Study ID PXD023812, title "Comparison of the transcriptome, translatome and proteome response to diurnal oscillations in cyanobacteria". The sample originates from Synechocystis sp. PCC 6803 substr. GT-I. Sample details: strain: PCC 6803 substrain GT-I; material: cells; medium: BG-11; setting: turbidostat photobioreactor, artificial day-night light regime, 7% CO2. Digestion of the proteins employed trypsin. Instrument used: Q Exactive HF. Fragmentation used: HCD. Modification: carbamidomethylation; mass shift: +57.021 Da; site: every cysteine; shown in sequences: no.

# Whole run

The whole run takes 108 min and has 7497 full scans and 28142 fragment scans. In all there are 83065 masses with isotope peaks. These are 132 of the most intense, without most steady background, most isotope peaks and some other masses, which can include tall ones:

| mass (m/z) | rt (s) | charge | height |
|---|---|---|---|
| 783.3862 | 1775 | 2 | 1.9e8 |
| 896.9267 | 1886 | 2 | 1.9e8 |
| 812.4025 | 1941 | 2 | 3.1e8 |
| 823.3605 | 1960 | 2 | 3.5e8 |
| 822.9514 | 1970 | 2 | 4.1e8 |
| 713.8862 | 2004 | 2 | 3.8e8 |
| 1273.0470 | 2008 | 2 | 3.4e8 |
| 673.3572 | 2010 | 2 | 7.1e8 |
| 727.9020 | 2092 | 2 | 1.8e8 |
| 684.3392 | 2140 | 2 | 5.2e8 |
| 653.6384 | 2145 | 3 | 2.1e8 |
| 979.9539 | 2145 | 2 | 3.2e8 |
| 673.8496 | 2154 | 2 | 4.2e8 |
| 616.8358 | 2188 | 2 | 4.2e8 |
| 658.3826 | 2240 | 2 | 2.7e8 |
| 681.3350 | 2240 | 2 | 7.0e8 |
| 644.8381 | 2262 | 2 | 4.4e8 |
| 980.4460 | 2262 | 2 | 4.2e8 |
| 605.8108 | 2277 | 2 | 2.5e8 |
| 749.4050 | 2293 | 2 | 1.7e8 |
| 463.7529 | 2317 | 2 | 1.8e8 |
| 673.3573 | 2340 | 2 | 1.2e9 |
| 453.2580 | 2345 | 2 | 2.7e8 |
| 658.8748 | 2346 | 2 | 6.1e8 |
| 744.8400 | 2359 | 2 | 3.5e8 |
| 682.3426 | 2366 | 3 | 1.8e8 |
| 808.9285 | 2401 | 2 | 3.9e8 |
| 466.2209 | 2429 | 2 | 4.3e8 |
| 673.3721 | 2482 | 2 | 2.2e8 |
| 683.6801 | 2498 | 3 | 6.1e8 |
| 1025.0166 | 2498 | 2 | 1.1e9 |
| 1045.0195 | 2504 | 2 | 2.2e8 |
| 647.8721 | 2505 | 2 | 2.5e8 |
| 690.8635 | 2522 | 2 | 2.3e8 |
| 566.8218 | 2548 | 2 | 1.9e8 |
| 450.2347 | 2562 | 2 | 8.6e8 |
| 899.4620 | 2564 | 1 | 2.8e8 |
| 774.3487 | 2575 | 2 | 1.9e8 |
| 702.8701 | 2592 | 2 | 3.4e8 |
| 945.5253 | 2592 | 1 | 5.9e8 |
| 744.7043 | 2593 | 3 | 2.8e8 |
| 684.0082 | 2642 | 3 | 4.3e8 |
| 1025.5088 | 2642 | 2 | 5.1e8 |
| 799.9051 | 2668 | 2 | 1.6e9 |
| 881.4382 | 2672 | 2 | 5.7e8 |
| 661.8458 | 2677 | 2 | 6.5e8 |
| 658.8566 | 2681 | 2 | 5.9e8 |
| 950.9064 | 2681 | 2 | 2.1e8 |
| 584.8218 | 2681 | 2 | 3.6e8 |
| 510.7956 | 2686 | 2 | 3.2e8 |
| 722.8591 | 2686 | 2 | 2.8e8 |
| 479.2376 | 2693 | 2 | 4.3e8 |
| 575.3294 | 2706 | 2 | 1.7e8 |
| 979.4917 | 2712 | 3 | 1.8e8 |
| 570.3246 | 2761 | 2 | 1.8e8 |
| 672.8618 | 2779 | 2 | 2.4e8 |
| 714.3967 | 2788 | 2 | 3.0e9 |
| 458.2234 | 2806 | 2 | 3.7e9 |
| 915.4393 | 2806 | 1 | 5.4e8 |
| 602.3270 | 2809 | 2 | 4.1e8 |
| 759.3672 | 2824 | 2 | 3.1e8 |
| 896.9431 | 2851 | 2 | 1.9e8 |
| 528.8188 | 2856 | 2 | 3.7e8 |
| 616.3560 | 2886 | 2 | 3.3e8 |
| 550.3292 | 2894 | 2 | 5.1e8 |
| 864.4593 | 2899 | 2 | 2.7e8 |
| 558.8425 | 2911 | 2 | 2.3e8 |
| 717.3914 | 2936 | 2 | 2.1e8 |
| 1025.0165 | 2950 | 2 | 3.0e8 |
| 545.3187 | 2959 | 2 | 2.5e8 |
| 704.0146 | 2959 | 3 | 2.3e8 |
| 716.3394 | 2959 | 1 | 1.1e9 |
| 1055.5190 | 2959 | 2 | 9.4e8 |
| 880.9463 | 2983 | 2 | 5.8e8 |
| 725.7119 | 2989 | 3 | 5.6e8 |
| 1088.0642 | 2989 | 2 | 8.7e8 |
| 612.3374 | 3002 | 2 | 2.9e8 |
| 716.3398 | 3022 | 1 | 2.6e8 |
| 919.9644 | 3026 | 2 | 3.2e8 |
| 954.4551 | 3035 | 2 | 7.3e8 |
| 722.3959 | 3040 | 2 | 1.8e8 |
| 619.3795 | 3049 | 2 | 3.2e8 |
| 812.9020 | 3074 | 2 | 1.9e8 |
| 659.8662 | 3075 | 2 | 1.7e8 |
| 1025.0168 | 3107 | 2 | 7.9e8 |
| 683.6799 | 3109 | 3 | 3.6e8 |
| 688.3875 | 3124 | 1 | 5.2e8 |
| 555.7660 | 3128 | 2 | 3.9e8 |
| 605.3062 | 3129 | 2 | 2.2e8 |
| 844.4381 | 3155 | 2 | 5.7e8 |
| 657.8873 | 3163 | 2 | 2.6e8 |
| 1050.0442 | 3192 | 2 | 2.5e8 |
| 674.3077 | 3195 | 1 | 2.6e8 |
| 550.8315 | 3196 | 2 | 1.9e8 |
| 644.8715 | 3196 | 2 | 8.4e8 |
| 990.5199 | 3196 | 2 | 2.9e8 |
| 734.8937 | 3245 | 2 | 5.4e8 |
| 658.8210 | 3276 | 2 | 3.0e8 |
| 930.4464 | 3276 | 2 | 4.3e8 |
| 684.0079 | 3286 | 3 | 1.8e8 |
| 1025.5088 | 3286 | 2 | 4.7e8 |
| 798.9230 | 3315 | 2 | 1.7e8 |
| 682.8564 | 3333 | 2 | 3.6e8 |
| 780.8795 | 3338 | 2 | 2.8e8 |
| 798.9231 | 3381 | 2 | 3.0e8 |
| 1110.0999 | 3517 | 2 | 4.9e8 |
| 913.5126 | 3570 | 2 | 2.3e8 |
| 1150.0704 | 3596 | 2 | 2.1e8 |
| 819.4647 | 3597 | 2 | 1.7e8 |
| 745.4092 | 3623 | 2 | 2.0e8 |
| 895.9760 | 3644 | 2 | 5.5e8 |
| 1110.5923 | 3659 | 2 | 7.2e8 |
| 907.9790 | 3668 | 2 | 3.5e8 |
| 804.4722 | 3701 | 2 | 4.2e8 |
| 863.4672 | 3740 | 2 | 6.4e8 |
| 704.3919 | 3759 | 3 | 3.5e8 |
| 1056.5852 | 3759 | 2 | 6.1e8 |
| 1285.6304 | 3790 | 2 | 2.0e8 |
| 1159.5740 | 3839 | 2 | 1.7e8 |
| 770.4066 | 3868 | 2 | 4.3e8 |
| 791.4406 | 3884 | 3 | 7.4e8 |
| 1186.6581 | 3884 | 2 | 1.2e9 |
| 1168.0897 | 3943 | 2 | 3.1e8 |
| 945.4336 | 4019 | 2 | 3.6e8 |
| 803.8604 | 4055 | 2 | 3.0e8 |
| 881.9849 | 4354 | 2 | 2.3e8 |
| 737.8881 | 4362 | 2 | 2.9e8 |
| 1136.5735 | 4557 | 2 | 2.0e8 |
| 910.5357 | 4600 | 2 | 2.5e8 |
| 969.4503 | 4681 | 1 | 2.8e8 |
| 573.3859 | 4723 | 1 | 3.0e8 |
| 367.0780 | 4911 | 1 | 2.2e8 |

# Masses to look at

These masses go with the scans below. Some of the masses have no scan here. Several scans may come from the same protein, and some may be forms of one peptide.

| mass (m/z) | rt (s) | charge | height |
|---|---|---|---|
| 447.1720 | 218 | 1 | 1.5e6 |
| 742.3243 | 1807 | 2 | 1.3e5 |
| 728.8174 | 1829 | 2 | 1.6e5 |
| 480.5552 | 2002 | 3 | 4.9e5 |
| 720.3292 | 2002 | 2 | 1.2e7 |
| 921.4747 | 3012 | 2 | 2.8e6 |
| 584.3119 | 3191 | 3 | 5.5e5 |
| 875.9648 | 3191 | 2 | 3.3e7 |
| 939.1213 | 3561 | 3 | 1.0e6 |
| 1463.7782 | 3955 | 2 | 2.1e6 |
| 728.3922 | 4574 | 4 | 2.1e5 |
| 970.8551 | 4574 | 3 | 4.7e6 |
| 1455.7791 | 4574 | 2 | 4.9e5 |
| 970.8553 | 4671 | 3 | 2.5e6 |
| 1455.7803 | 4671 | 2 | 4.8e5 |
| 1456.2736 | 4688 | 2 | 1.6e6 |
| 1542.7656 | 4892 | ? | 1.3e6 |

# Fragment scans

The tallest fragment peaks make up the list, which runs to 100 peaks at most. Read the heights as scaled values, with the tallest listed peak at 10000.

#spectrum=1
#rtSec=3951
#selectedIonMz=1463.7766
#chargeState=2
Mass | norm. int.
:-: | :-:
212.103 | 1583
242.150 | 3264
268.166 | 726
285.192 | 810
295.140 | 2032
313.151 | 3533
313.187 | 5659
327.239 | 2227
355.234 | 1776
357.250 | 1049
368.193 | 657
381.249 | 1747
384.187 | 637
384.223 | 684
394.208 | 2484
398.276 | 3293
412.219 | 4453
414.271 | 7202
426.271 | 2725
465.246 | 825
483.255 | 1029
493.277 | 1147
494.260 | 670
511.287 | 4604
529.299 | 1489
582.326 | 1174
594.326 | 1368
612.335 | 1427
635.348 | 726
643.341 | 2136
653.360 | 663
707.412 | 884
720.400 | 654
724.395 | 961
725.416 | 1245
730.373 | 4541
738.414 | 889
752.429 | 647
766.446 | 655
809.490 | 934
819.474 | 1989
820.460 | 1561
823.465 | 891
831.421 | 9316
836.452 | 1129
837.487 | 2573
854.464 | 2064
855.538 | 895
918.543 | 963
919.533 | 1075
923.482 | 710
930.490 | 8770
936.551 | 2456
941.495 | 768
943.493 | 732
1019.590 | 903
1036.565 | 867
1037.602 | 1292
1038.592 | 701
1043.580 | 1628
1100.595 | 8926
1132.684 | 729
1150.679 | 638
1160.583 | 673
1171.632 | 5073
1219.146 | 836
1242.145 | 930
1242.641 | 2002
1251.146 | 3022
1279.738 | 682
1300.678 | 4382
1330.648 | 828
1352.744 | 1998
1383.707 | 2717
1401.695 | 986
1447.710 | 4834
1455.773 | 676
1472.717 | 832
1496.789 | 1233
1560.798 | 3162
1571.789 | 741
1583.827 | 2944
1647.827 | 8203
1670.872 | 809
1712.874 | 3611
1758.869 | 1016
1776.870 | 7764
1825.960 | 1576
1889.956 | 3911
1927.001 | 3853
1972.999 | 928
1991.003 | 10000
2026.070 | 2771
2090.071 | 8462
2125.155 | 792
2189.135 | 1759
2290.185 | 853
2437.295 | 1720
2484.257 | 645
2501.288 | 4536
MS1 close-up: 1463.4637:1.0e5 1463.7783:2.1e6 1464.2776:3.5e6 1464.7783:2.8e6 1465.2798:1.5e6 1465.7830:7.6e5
Candidate peptides:
- LAGLAPNTVVTLESLM(+15.99)EAGIVTSNDGPLK (prob. 99%)
From: Large ribosomal subunit protein uL15 (rplO, P73303)
Identified fragments: 212.103 (int. PN), 242.150 (b3), 268.166 (int. GPL), 295.140 (int. PNT-H2O), 313.151 (int. PNT), 313.187 (int. AGLA), 327.239 (a4), 355.234 (b4), 357.250 (y3), 384.187 (int. APNT), 398.276 (a5), 412.219 (int. PNTV), 414.271 (y4), 426.271 (b5), 511.287 (y5-H2O), 529.299 (y5), 612.335 (int. PNTVVT), 643.341 (y6), 720.400 (b8-H2O), 730.373 (y7), 738.414 (b8), 809.490 (a9), 819.474 (b9-H2O), 820.460 (b9-NH3), 831.421 (y8), 837.487 (b9), 918.543 (b10-H2O), 919.533 (b10-NH3), 930.490 (y9), 936.551 (b10), 1019.590 (b11-H2O), 1037.602 (b11), 1043.580 (y10), 1100.595 (y11), 1132.684 (b12-H2O), 1150.679 (b12), 1171.632 (y12), 1219.146 (y24-CH4SO++), 1242.145 (y24-H2O++), 1242.641 (y24-NH3++), 1251.146 (y24++), 1279.738 (b13), 1300.678 (y13), 1383.707 (y14-CH4SO), 1447.710 (y14), 1496.789 (y15-CH4SO), 1560.798 (y15), 1583.827 (y16-CH4SO), 1647.827 (y16), 1712.874 (y17-CH4SO), 1758.869 (y17-H2O), 1776.870 (y17), 1825.960 (y18-CH4SO), 1889.956 (y18), 1927.001 (y19-CH4SO), 1972.999 (y19-H2O), 1991.003 (y19), 2026.070 (y20-CH4SO), 2090.071 (y20), 2189.135 (y21), 2290.185 (y22), 2437.295 (y24-CH4SO), 2484.257 (y24-NH3), 2501.288 (y24)

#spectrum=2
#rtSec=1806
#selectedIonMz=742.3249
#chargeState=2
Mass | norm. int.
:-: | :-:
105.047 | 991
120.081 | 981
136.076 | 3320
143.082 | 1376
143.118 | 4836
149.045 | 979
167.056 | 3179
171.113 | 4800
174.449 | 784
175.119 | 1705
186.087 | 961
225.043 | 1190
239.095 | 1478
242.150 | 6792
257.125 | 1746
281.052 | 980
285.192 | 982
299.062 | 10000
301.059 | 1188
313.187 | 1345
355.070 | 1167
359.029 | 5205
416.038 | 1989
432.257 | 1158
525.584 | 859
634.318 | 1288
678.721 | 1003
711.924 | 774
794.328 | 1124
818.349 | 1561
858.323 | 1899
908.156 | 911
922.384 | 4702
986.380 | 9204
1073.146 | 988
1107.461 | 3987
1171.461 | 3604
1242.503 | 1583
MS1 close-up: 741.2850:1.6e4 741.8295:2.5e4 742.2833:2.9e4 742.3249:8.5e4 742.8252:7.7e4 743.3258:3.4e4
Candidate peptides:
- GIAAGQGAS(+27.99)CGFGM(+15.99)R (prob. 35%)
From: Large ribosomal subunit protein uL15 (rplO, P73303), if the peptide is right
Identified fragments: 120.081 (imm. F), 143.118 (a2), 171.113 (b2), 175.119 (y1), 242.150 (b3), 257.125 (int. AGQ), 285.192 (a4), 313.187 (b4), 794.328 (y7-CH4SO), 858.323 (y7), 922.384 (y9-CH4SO), 986.380 (y9), 1107.461 (y11-CH4SO), 1171.461 (y11), 1242.503 (y12)

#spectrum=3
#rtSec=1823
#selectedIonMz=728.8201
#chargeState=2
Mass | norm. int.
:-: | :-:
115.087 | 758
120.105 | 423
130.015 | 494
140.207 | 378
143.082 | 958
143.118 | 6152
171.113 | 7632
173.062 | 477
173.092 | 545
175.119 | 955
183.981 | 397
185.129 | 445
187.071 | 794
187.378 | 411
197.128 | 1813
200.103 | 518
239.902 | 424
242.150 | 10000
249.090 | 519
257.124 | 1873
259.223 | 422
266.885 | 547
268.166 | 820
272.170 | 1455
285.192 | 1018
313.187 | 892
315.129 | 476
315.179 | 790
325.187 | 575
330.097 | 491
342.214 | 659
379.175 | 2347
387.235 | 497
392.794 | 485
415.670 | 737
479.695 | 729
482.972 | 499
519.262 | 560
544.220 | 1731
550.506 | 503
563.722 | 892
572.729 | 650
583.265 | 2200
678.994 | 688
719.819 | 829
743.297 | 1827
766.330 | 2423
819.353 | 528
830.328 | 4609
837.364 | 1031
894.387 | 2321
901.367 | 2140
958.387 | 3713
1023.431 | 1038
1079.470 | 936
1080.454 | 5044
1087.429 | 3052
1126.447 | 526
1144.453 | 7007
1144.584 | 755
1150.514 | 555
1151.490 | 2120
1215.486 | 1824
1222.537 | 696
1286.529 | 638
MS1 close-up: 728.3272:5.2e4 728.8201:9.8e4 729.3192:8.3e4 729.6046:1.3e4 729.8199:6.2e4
Candidate peptides:
- GIAAGQ(+0.98)GASCGFGM(+15.99)R (prob. 99%)
From: Large ribosomal subunit protein uL15 (rplO, P73303)
Identified fragments: 115.087 (int. AA-CO), 143.082 (int. AA), 143.118 (a2), 171.113 (b2), 175.119 (y1), 185.129 (int. IA), 187.071 (int. GQ(+0.98)), 200.103 (int. AAG), 242.150 (b3), 285.192 (a4), 313.187 (b4), 315.129 (int. AGQ(+0.98)G), 315.179 (y3-CH4SO), 379.175 (y3), 415.670 (y7++), 479.695 (y9++), 544.220 (y10++), 563.722 (y11-H2O++), 572.729 (y11++), 583.265 (y5), 719.819 (prec-H2O++), 743.297 (y6), 766.330 (y7-CH4SO), 830.328 (y7), 837.364 (y8-CH4SO), 894.387 (y9-CH4SO), 901.367 (y8), 958.387 (y9), 1023.431 (y10-CH4SO), 1080.454 (y11-CH4SO), 1087.429 (y10), 1126.447 (y11-H2O), 1144.453 (y11), 1151.490 (y12-CH4SO), 1215.486 (y12), 1286.529 (y13)

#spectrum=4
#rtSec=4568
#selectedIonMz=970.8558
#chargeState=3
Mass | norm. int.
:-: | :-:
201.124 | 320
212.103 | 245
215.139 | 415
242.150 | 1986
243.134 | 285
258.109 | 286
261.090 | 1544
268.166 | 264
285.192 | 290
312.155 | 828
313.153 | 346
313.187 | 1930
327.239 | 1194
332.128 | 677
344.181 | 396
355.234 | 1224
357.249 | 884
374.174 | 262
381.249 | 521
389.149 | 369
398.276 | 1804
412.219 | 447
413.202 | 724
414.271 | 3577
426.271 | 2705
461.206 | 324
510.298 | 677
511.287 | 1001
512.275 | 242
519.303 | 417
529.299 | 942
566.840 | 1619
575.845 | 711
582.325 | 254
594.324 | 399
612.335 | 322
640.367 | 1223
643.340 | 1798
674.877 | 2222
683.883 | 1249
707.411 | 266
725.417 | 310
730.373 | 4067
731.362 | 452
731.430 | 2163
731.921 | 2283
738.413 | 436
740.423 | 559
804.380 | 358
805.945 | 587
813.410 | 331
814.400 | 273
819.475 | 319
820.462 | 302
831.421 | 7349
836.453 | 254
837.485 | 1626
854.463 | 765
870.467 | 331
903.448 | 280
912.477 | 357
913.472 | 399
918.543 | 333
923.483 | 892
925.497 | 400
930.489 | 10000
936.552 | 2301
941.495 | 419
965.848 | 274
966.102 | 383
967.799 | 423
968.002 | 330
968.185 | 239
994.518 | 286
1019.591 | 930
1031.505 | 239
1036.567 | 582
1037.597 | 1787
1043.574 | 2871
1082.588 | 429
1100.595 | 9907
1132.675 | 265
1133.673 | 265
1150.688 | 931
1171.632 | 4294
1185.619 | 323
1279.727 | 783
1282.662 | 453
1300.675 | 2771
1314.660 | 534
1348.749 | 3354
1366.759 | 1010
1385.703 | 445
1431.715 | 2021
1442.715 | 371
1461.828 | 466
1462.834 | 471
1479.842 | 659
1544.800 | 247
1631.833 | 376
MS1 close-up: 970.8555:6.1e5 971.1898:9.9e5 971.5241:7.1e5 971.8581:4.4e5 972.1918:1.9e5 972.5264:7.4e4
Relative to scan 1, the neutral mass is about 15.99 Da lighter. Recurring here: scan 1's y6, y7, y8, y9, y10, y11, y12 and y13. Moved by the same mass: scan 1's y14 to 1431.715, y15 to 1544.800, y16 to 1631.833.
Candidate peptides:
- LAGLAPNTVVTLESLMEAGIVTSNDGPLK (prob. 99%)
From: Large ribosomal subunit protein uL15 (rplO, P73303)
Identified fragments: 201.124 (int. TV), 212.103 (int. PN), 215.139 (int. TL), 242.150 (b3), 243.134 (int. LE), 258.109 (int. EAG), 261.090 (int. ME), 268.166 (int. GPL), 313.153 (int. PNT), 313.187 (int. AGLA), 327.239 (a4), 332.128 (int. MEA), 344.181 (int. TLE), 355.234 (b4), 357.249 (y3), 374.174 (int. LME), 389.149 (int. MEAG), 398.276 (a5), 412.219 (int. PNTV), 414.271 (y4), 426.271 (b5), 461.206 (int. ESLM), 511.287 (y5-H2O), 512.275 (y5-NH3), 529.299 (y5), 612.335 (int. PNTVVT), 643.340 (y6), 730.373 (y7), 738.413 (b8), 813.410 (y8-H2O), 814.400 (y8-NH3), 819.475 (b9-H2O), 820.462 (b9-NH3), 831.421 (y8), 837.485 (b9), 912.477 (y9-H2O), 918.543 (b10-H2O), 930.489 (y9), 936.552 (b10), 1019.591 (b11-H2O), 1037.597 (b11), 1043.574 (y10), 1082.588 (y11-H2O), 1100.595 (y11), 1132.675 (b12-H2O), 1133.673 (b12-H2O 13C), 1150.688 (b12), 1171.632 (y12), 1185.619 (y23-H2O++), 1279.727 (b13), 1282.662 (y13-H2O), 1300.675 (y13), 1348.749 (b14-H2O), 1366.759 (b14), 1431.715 (y14), 1461.828 (b15-H2O), 1462.834 (b15-H2O 13C), 1479.842 (b15), 1544.800 (y15), 1631.833 (y16)

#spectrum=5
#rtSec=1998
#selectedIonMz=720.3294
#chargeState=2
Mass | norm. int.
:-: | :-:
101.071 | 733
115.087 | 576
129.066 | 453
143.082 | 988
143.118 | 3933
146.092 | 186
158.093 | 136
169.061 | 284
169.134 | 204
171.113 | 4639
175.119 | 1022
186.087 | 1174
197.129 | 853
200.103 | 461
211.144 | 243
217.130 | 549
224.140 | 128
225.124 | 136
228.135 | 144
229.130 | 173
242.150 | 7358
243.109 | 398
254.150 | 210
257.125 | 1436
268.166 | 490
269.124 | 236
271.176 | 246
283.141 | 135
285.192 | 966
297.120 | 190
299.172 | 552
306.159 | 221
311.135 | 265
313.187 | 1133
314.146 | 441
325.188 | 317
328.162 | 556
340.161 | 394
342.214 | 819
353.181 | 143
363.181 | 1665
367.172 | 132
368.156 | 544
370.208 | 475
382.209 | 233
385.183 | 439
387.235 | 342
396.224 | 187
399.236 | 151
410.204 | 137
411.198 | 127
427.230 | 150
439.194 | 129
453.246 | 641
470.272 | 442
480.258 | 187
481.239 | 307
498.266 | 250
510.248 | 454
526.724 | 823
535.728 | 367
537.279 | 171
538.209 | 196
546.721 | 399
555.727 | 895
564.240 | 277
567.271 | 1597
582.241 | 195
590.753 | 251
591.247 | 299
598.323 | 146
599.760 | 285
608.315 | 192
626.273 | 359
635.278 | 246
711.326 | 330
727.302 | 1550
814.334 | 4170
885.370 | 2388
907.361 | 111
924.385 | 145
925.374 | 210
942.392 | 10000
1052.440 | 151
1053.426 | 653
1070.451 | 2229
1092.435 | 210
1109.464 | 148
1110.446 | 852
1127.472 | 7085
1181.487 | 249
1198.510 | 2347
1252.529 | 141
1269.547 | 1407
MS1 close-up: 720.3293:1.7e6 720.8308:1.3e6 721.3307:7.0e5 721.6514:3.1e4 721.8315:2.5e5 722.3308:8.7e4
Relative to scan 3, the neutral mass is about 16.98 Da lighter. Recurring here: that scan's b2, b3, b4 and y1. Moved by the same mass, divided by the ion's charge: that scan's y10 to 1070.451, y10++ to 535.728, y11 to 1127.472, y11++ to 564.240, y12 to 1198.510.
Candidate peptides:
- GIAAGQGASCGFGMR (prob. 99%)
From: Large ribosomal subunit protein uL15 (rplO, P73303)
Identified fragments: 101.071 (imm. Q), 115.087 (int. AA-CO), 129.066 (int. AG), 143.082 (int. AA), 143.118 (a2), 158.093 (y1-NH3), 171.113 (b2), 175.119 (y1), 186.087 (int. GQ), 200.103 (int. AAG), 224.140 (b3-H2O), 242.150 (b3), 243.109 (int. GQG), 257.125 (int. AGQ), 285.192 (a4), 306.159 (y2), 313.187 (b4), 314.146 (int. AGQG), 328.162 (int. AAGQ), 342.214 (a5), 363.181 (y3), 370.208 (b5), 470.272 (a6), 480.258 (b6-H2O), 481.239 (b6-NH3), 498.266 (b6), 510.248 (y4), 526.724 (y10-H2O++), 535.728 (y10++), 537.279 (b7-H2O), 555.727 (y11-NH3++), 564.240 (y11++), 567.271 (y5), 590.753 (y12-H2O++), 591.247 (y12-NH3++), 599.760 (y12++), 608.315 (b8-H2O), 626.273 (y13-H2O++), 635.278 (y13++), 711.326 (prec-H2O++), 727.302 (y6), 814.334 (y7), 885.370 (y8), 924.385 (y9-H2O), 925.374 (y9-NH3), 942.392 (y9), 1052.440 (y10-H2O), 1053.426 (y10-NH3), 1070.451 (y10), 1109.464 (y11-H2O), 1110.446 (y11-NH3), 1127.472 (y11), 1181.487 (y12-NH3), 1198.510 (y12), 1252.529 (y13-NH3), 1269.547 (y13)

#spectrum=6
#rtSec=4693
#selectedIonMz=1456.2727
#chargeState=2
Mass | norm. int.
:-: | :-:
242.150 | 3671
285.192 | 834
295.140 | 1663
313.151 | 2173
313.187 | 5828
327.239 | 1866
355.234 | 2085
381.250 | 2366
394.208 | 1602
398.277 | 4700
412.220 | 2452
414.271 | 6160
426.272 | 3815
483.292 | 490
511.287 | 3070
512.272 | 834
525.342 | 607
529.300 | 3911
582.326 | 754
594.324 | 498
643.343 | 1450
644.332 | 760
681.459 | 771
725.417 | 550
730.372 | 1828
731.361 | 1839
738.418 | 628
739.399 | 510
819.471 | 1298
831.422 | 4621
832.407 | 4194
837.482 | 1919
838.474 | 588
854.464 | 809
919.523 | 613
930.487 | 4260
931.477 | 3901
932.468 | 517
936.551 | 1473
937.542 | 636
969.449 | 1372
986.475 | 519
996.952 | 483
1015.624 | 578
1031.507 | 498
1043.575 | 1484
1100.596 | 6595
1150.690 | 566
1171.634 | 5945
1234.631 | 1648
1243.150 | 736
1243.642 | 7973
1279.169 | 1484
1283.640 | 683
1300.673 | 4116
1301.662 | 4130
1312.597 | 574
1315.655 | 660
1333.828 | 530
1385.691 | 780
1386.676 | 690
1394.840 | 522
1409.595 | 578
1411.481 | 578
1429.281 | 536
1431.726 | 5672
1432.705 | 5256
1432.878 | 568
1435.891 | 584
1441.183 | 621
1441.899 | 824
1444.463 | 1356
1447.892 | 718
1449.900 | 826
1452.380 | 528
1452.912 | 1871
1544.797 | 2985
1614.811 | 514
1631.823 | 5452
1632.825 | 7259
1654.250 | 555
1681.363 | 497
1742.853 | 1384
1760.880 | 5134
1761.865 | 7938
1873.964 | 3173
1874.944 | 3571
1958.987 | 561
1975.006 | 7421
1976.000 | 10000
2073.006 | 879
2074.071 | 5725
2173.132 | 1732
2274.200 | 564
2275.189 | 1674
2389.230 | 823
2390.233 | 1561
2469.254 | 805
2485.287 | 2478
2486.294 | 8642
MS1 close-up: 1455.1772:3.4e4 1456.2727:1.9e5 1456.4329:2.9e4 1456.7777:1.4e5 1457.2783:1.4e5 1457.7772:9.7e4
Candidate peptides:
- LAGLAPNTVVTLESLMEAGIVTSNDGPLK via the M+1 peak (prob. 55%)
- LAGLAPN(+0.98)TVVTLESLMEAGIVTSNDGPLK (prob. 5%)
The extra dalton could be deamidation or an isotope peak.
From: Large ribosomal subunit protein uL15 (rplO, P73303), if the peptide is right
Identified fragments (top candidate): 242.150 (b3), 295.140 (int. PNT-H2O), 313.151 (int. PNT), 313.187 (int. AGLA), 327.239 (a4), 355.234 (b4), 398.277 (a5), 412.220 (int. PNTV), 414.271 (y4), 426.272 (b5), 511.287 (y5-H2O), 512.272 (y5-NH3), 529.300 (y5), 643.343 (y6), 730.372 (y7), 738.418 (b8), 819.471 (b9-H2O), 831.422 (y8), 837.482 (b9), 919.523 (b10-NH3), 930.487 (y9), 936.551 (b10), 1043.575 (y10), 1100.596 (y11), 1150.690 (b12), 1171.634 (y12), 1234.631 (y24-NH3++), 1243.150 (y24++), 1243.642 (y24++ 13C), 1283.640 (y13-NH3), 1300.673 (y13), 1431.726 (y14), 1544.797 (y15), 1614.811 (y16-NH3), 1631.823 (y16), 1632.825 (y16 13C), 1742.853 (y17-H2O), 1760.880 (y17), 1873.964 (y18), 1975.006 (y19), 1976.000 (y19 13C), 2074.071 (y20), 2173.132 (y21), 2274.200 (y22), 2275.189 (y22 13C), 2485.287 (y24), 2486.294 (y24 13C)

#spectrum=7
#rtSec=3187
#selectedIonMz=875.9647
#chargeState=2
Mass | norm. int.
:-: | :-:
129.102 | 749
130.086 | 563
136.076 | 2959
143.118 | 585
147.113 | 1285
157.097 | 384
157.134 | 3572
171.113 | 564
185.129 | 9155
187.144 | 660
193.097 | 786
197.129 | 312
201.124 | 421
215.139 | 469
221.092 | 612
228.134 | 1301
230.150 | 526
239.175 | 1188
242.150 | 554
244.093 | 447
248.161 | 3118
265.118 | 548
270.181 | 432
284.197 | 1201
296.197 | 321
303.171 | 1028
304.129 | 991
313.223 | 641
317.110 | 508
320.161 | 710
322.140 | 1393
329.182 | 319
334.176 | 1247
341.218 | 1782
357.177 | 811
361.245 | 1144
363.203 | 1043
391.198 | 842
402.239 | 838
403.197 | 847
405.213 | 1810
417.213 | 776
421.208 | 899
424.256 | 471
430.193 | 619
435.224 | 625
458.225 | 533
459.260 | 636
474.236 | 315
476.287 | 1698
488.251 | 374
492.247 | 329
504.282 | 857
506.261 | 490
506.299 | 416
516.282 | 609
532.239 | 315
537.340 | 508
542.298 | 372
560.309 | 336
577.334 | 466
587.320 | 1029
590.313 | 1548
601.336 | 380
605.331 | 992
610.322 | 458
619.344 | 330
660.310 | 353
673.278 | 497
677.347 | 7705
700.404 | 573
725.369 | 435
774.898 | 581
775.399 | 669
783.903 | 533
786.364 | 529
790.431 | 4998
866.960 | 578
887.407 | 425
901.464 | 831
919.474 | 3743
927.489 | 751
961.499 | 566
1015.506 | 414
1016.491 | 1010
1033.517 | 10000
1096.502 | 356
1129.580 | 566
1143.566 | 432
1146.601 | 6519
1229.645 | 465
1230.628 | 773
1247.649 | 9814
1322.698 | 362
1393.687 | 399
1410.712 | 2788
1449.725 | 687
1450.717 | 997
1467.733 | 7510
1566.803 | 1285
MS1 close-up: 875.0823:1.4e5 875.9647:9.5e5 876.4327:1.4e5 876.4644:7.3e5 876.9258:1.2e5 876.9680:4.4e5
Candidate peptides:
- LAVGYTLNEISNDITK (prob. 99%)
From: Carbamoyl phosphate synthase large chain (carB, Q55756)
Identified fragments: 129.102 (y1-H2O), 130.086 (y1-NH3), 136.076 (imm. Y), 143.118 (int. AV-CO), 147.113 (y1), 157.097 (int. VG), 157.134 (a2), 171.113 (int. AV), 185.129 (b2), 187.144 (int. TL-CO), 193.097 (int. GY-CO), 197.129 (int. TL-H2O), 201.124 (int. IS), 215.139 (int. TL), 221.092 (int. GY), 228.134 (int. LN), 230.150 (y2-H2O), 244.093 (int. NE), 248.161 (y2), 265.118 (int. YT), 284.197 (b3), 304.129 (int. GYT-H2O), 313.223 (a4), 317.110 (int. SND), 320.161 (int. VGY), 322.140 (int. GYT), 329.182 (int. TLN), 341.218 (b4), 357.177 (int. LNE), 361.245 (y3), 391.198 (int. AVGY), 421.208 (int. VGYT), 430.193 (int. ISND), 435.224 (int. GYTL), 458.225 (int. TLNE), 476.287 (a5), 492.247 (int. YTLN), 504.282 (b5), 577.334 (a6), 587.320 (b6-H2O), 590.313 (y5), 605.331 (b6), 677.347 (y6), 700.404 (b7-H2O), 725.369 (y13-H2O++), 774.898 (y14-H2O++), 775.399 (y14-H2O++ 13C), 783.903 (y14++), 790.431 (y7), 866.960 (prec-H2O++), 901.464 (y8-H2O), 919.474 (y8), 961.499 (b9), 1015.506 (y9-H2O), 1016.491 (y9-NH3), 1033.517 (y9), 1129.580 (y10-NH3), 1146.601 (y10), 1229.645 (y11-H2O), 1230.628 (y11-NH3), 1247.649 (y11), 1393.687 (y12-NH3), 1410.712 (y12), 1449.725 (y13-H2O), 1450.717 (y13-NH3), 1467.733 (y13), 1566.803 (y14)

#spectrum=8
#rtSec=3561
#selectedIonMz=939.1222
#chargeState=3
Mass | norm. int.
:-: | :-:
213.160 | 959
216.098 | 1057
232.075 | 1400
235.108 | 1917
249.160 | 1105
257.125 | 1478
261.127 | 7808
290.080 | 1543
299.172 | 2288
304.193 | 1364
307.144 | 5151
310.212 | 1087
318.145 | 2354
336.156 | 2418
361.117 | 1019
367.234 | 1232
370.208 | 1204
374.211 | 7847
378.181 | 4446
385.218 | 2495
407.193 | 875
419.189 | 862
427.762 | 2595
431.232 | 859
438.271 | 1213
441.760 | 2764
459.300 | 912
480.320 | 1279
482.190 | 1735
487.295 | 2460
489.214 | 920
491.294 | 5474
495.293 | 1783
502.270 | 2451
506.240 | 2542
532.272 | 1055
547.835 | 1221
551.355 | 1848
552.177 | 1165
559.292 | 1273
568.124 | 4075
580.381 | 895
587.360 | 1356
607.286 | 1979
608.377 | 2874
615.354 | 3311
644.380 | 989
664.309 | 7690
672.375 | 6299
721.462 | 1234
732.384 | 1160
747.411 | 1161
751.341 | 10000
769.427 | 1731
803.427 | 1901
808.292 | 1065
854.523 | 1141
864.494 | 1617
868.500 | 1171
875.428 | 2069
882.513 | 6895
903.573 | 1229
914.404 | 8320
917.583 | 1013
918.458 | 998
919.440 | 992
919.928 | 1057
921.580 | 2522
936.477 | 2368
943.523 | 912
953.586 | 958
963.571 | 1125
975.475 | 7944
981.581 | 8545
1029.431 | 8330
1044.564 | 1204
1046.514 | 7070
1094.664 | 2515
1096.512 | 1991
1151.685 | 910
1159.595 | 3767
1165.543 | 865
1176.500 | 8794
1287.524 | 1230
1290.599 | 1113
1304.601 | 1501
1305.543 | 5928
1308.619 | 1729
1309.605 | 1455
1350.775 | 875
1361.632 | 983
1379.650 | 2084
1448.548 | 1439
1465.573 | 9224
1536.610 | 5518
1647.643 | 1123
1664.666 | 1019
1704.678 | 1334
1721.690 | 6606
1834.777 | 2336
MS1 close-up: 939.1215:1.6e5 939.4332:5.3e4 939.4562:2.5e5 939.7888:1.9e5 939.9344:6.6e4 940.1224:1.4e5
Candidate peptides:
- IM(+15.99)ILGAGPIVIGQACEFDYSGTQACK (prob. 99%)
From: Carbamoyl phosphate synthase large chain (carB, Q55756)
Identified fragments: 213.160 (int. IV), 232.075 (int. AC), 257.125 (int. GQA), 261.127 (b2), 290.080 (int. CE), 299.172 (int. IGQ), 307.144 (y2), 310.212 (b3-CH4SO), 361.117 (int. ACE), 367.234 (int. GPIV), 370.208 (int. IGQA), 374.211 (b3), 378.181 (y3), 431.232 (int. M(+15.99)ILG), 459.300 (a4), 480.320 (b5-CH4SO), 487.295 (b4), 489.214 (y4-NH3), 506.240 (y4), 551.355 (b6-CH4SO), 552.177 (int. CEFD), 587.360 (a6), 607.286 (y5), 608.377 (b7-CH4SO), 615.354 (b6), 644.380 (a7), 664.309 (y6), 672.375 (b7), 751.341 (y7), 769.427 (b8), 854.523 (a9), 864.494 (b9-H2O), 882.513 (b9), 914.404 (y8), 917.583 (b10-CH4SO), 953.586 (a10), 963.571 (b10-H2O), 981.581 (b10), 1029.431 (y9), 1094.664 (b11), 1151.685 (b12), 1176.500 (y10), 1287.524 (y11-H2O), 1305.543 (y11), 1350.775 (b14), 1448.548 (y12-NH3), 1465.573 (y12), 1536.610 (y13), 1647.643 (y14-NH3), 1664.666 (y14), 1704.678 (y15-NH3), 1721.690 (y15), 1834.777 (y16)

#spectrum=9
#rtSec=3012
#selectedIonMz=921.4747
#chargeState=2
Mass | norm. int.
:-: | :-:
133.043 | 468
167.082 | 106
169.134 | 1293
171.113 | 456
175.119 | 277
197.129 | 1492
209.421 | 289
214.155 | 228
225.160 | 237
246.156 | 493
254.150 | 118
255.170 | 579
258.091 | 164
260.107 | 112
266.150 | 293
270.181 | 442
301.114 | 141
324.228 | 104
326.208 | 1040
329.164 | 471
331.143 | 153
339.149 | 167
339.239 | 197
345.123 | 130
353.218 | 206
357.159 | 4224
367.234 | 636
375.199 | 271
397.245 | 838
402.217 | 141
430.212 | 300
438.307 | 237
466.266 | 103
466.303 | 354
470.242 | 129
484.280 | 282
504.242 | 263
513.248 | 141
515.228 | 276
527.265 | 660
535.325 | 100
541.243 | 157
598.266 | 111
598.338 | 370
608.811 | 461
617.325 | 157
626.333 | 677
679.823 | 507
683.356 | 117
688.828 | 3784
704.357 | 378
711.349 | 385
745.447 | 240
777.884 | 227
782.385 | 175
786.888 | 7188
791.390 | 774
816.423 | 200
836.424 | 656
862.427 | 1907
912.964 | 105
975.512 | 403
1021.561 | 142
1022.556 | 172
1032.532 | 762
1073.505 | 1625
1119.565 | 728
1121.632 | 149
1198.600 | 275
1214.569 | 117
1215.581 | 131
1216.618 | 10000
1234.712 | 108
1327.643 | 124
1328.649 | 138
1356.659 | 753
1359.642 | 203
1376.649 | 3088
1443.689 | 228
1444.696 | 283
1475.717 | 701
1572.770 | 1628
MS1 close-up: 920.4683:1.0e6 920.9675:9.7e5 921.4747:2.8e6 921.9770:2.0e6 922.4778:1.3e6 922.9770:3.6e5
Candidate peptides:
- IGVPVCPSGIASSIEEAR (prob. 99%)
From: Carbamoyl phosphate synthase large chain (carB, Q55756)
Identified fragments: 133.043 (imm. C(cam)), 169.134 (int. VP-CO), 171.113 (b2), 175.119 (y1), 197.129 (int. VP), 246.156 (y2), 254.150 (int. GVP), 258.091 (int. CP), 260.107 (int. VC), 270.181 (b3), 339.239 (a4), 345.123 (int. CPS), 353.218 (int. GVPV), 357.159 (int. PVC), 367.234 (b4), 375.199 (y3), 438.307 (a5), 466.303 (b5), 504.242 (y4), 541.243 (int. PVCPS), 598.266 (int. PVCPSG), 598.338 (a6), 608.811 (y12++), 617.325 (y5), 626.333 (b6), 679.823 (y13-H2O++), 688.828 (y13++), 704.357 (y6), 777.884 (y15-H2O++), 786.888 (y15++), 791.390 (y7), 836.424 (y16++), 862.427 (y8), 912.964 (prec-NH3++), 975.512 (y9), 1032.532 (y10), 1119.565 (y11), 1198.600 (y12-H2O), 1216.618 (y12), 1376.649 (y13), 1475.717 (y14), 1572.770 (y15)

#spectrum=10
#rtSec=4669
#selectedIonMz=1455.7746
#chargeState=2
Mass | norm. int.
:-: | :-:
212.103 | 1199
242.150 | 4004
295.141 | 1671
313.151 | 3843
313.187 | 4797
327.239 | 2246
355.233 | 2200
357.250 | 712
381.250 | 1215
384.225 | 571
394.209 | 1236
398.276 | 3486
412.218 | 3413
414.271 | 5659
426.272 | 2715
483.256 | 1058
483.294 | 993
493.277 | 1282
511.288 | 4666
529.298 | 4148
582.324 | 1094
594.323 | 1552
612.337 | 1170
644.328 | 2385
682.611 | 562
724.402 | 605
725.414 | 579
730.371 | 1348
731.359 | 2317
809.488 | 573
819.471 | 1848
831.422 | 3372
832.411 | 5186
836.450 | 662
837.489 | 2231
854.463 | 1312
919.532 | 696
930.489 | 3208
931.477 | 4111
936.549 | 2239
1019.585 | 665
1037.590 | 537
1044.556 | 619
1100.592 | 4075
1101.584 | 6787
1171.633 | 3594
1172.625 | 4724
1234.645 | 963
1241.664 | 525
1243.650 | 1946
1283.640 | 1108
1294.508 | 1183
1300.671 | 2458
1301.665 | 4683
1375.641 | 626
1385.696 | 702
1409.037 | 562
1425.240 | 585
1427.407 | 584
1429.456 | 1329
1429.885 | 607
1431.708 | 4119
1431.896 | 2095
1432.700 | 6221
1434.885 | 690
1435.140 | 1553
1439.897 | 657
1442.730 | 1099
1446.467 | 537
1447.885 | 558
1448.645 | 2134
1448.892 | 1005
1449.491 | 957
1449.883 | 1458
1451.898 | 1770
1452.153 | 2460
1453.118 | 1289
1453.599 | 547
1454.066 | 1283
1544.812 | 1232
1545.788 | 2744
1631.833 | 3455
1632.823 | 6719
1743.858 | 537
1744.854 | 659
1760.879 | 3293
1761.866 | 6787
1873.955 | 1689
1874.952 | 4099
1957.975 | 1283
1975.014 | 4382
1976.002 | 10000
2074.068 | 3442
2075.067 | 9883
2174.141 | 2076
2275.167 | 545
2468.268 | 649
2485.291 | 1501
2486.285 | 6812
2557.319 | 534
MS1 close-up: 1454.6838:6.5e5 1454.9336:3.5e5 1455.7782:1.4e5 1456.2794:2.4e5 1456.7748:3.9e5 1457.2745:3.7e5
Same neutral mass as scan 4, at another charge, but 2 min later. Recurring here: that scan's y8, y9, y11, y12, y13, y14, y15 and y16.
Candidate peptides:
- LAGLAPNTVVTLESLMEAGIVTSNDGPLK (prob. 99%)
From: Large ribosomal subunit protein uL15 (rplO, P73303)
Identified fragments: 242.150 (b3), 295.141 (int. PNT-H2O), 313.151 (int. PNT), 313.187 (int. AGLA), 327.239 (a4), 355.233 (b4), 357.250 (y3), 398.276 (a5), 412.218 (int. PNTV), 414.271 (y4), 426.272 (b5), 511.288 (y5-H2O), 529.298 (y5), 612.337 (int. PNTVVT), 730.371 (y7), 809.488 (a9), 819.471 (b9-H2O), 831.422 (y8), 837.489 (b9), 919.532 (b10-NH3), 930.489 (y9), 936.549 (b10), 1019.585 (b11-H2O), 1037.590 (b11), 1100.592 (y11), 1171.633 (y12), 1234.645 (y24-NH3++), 1283.640 (y13-NH3), 1300.671 (y13), 1431.708 (y14), 1432.700 (y14 13C), 1544.812 (y15), 1631.833 (y16), 1632.823 (y16 13C), 1743.858 (y17-NH3), 1744.854 (y17-NH3 13C), 1760.879 (y17), 1873.955 (y18), 1957.975 (y19-NH3), 1975.014 (y19), 1976.002 (y19 13C), 2074.068 (y20), 2468.268 (y24-NH3), 2485.291 (y24)

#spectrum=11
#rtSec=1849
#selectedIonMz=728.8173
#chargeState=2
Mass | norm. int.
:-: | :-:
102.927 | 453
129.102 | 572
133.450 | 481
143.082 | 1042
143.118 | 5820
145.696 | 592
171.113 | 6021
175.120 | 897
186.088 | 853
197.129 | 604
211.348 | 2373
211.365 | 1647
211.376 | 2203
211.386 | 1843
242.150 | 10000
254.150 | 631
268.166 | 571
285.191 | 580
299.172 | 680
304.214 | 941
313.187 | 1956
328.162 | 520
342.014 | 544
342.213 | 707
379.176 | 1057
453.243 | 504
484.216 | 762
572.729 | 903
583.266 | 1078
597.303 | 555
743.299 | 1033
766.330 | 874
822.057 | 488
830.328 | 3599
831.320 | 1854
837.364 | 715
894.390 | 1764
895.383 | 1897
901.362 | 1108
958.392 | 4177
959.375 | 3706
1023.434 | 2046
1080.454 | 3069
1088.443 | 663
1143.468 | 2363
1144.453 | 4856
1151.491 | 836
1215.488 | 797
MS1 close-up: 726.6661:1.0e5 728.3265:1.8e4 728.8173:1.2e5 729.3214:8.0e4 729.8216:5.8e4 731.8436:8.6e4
Candidate peptides: no confident match

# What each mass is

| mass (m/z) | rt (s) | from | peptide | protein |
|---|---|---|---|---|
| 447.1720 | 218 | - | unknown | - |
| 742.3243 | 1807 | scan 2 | GIAAGQGAS(+27.99)CGFGM(+15.99)R (only a guess) | rplO, if the peptide is right |
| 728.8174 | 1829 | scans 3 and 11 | GIAAGQ(+0.98)GASCGFGM(+15.99)R | rplO |
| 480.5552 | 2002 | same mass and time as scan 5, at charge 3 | GIAAGQGASCGFGMR | rplO |
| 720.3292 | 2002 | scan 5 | GIAAGQGASCGFGMR | rplO |
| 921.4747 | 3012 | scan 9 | IGVPVCPSGIASSIEEAR | carB |
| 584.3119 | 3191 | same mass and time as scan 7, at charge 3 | LAVGYTLNEISNDITK | carB |
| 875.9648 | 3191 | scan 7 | LAVGYTLNEISNDITK | carB |
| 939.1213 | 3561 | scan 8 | IM(+15.99)ILGAGPIVIGQACEFDYSGTQACK | carB |
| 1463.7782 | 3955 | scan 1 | LAGLAPNTVVTLESLM(+15.99)EAGIVTSNDGPLK | rplO |
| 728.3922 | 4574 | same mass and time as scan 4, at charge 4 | LAGLAPNTVVTLESLMEAGIVTSNDGPLK | rplO |
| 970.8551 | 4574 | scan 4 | LAGLAPNTVVTLESLMEAGIVTSNDGPLK | rplO |
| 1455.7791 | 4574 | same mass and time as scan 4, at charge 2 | LAGLAPNTVVTLESLMEAGIVTSNDGPLK | rplO |
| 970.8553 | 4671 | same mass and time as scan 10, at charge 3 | LAGLAPNTVVTLESLMEAGIVTSNDGPLK | rplO |
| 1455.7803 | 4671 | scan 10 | LAGLAPNTVVTLESLMEAGIVTSNDGPLK | rplO |
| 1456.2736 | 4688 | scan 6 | LAGLAPNTVVTLESLMEAGIVTSNDGPLK via the M+1 peak (uncertain) | rplO, if the peptide is right |
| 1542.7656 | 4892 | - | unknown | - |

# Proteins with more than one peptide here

- Scans 1, 3, 4, 5 and 10: 2 peptides of Large ribosomal subunit protein uL15 (rplO, P73303). These scans cover residues 22-36 and 83-111 of its 147 residues. Scans 2 and 6 may belong here too.
- Scans 7, 8 and 9: 3 peptides of Carbamoyl phosphate synthase large chain (carB, Q55756). These scans cover residues 10-35, 139-156 and 327-342 of its 1081 residues.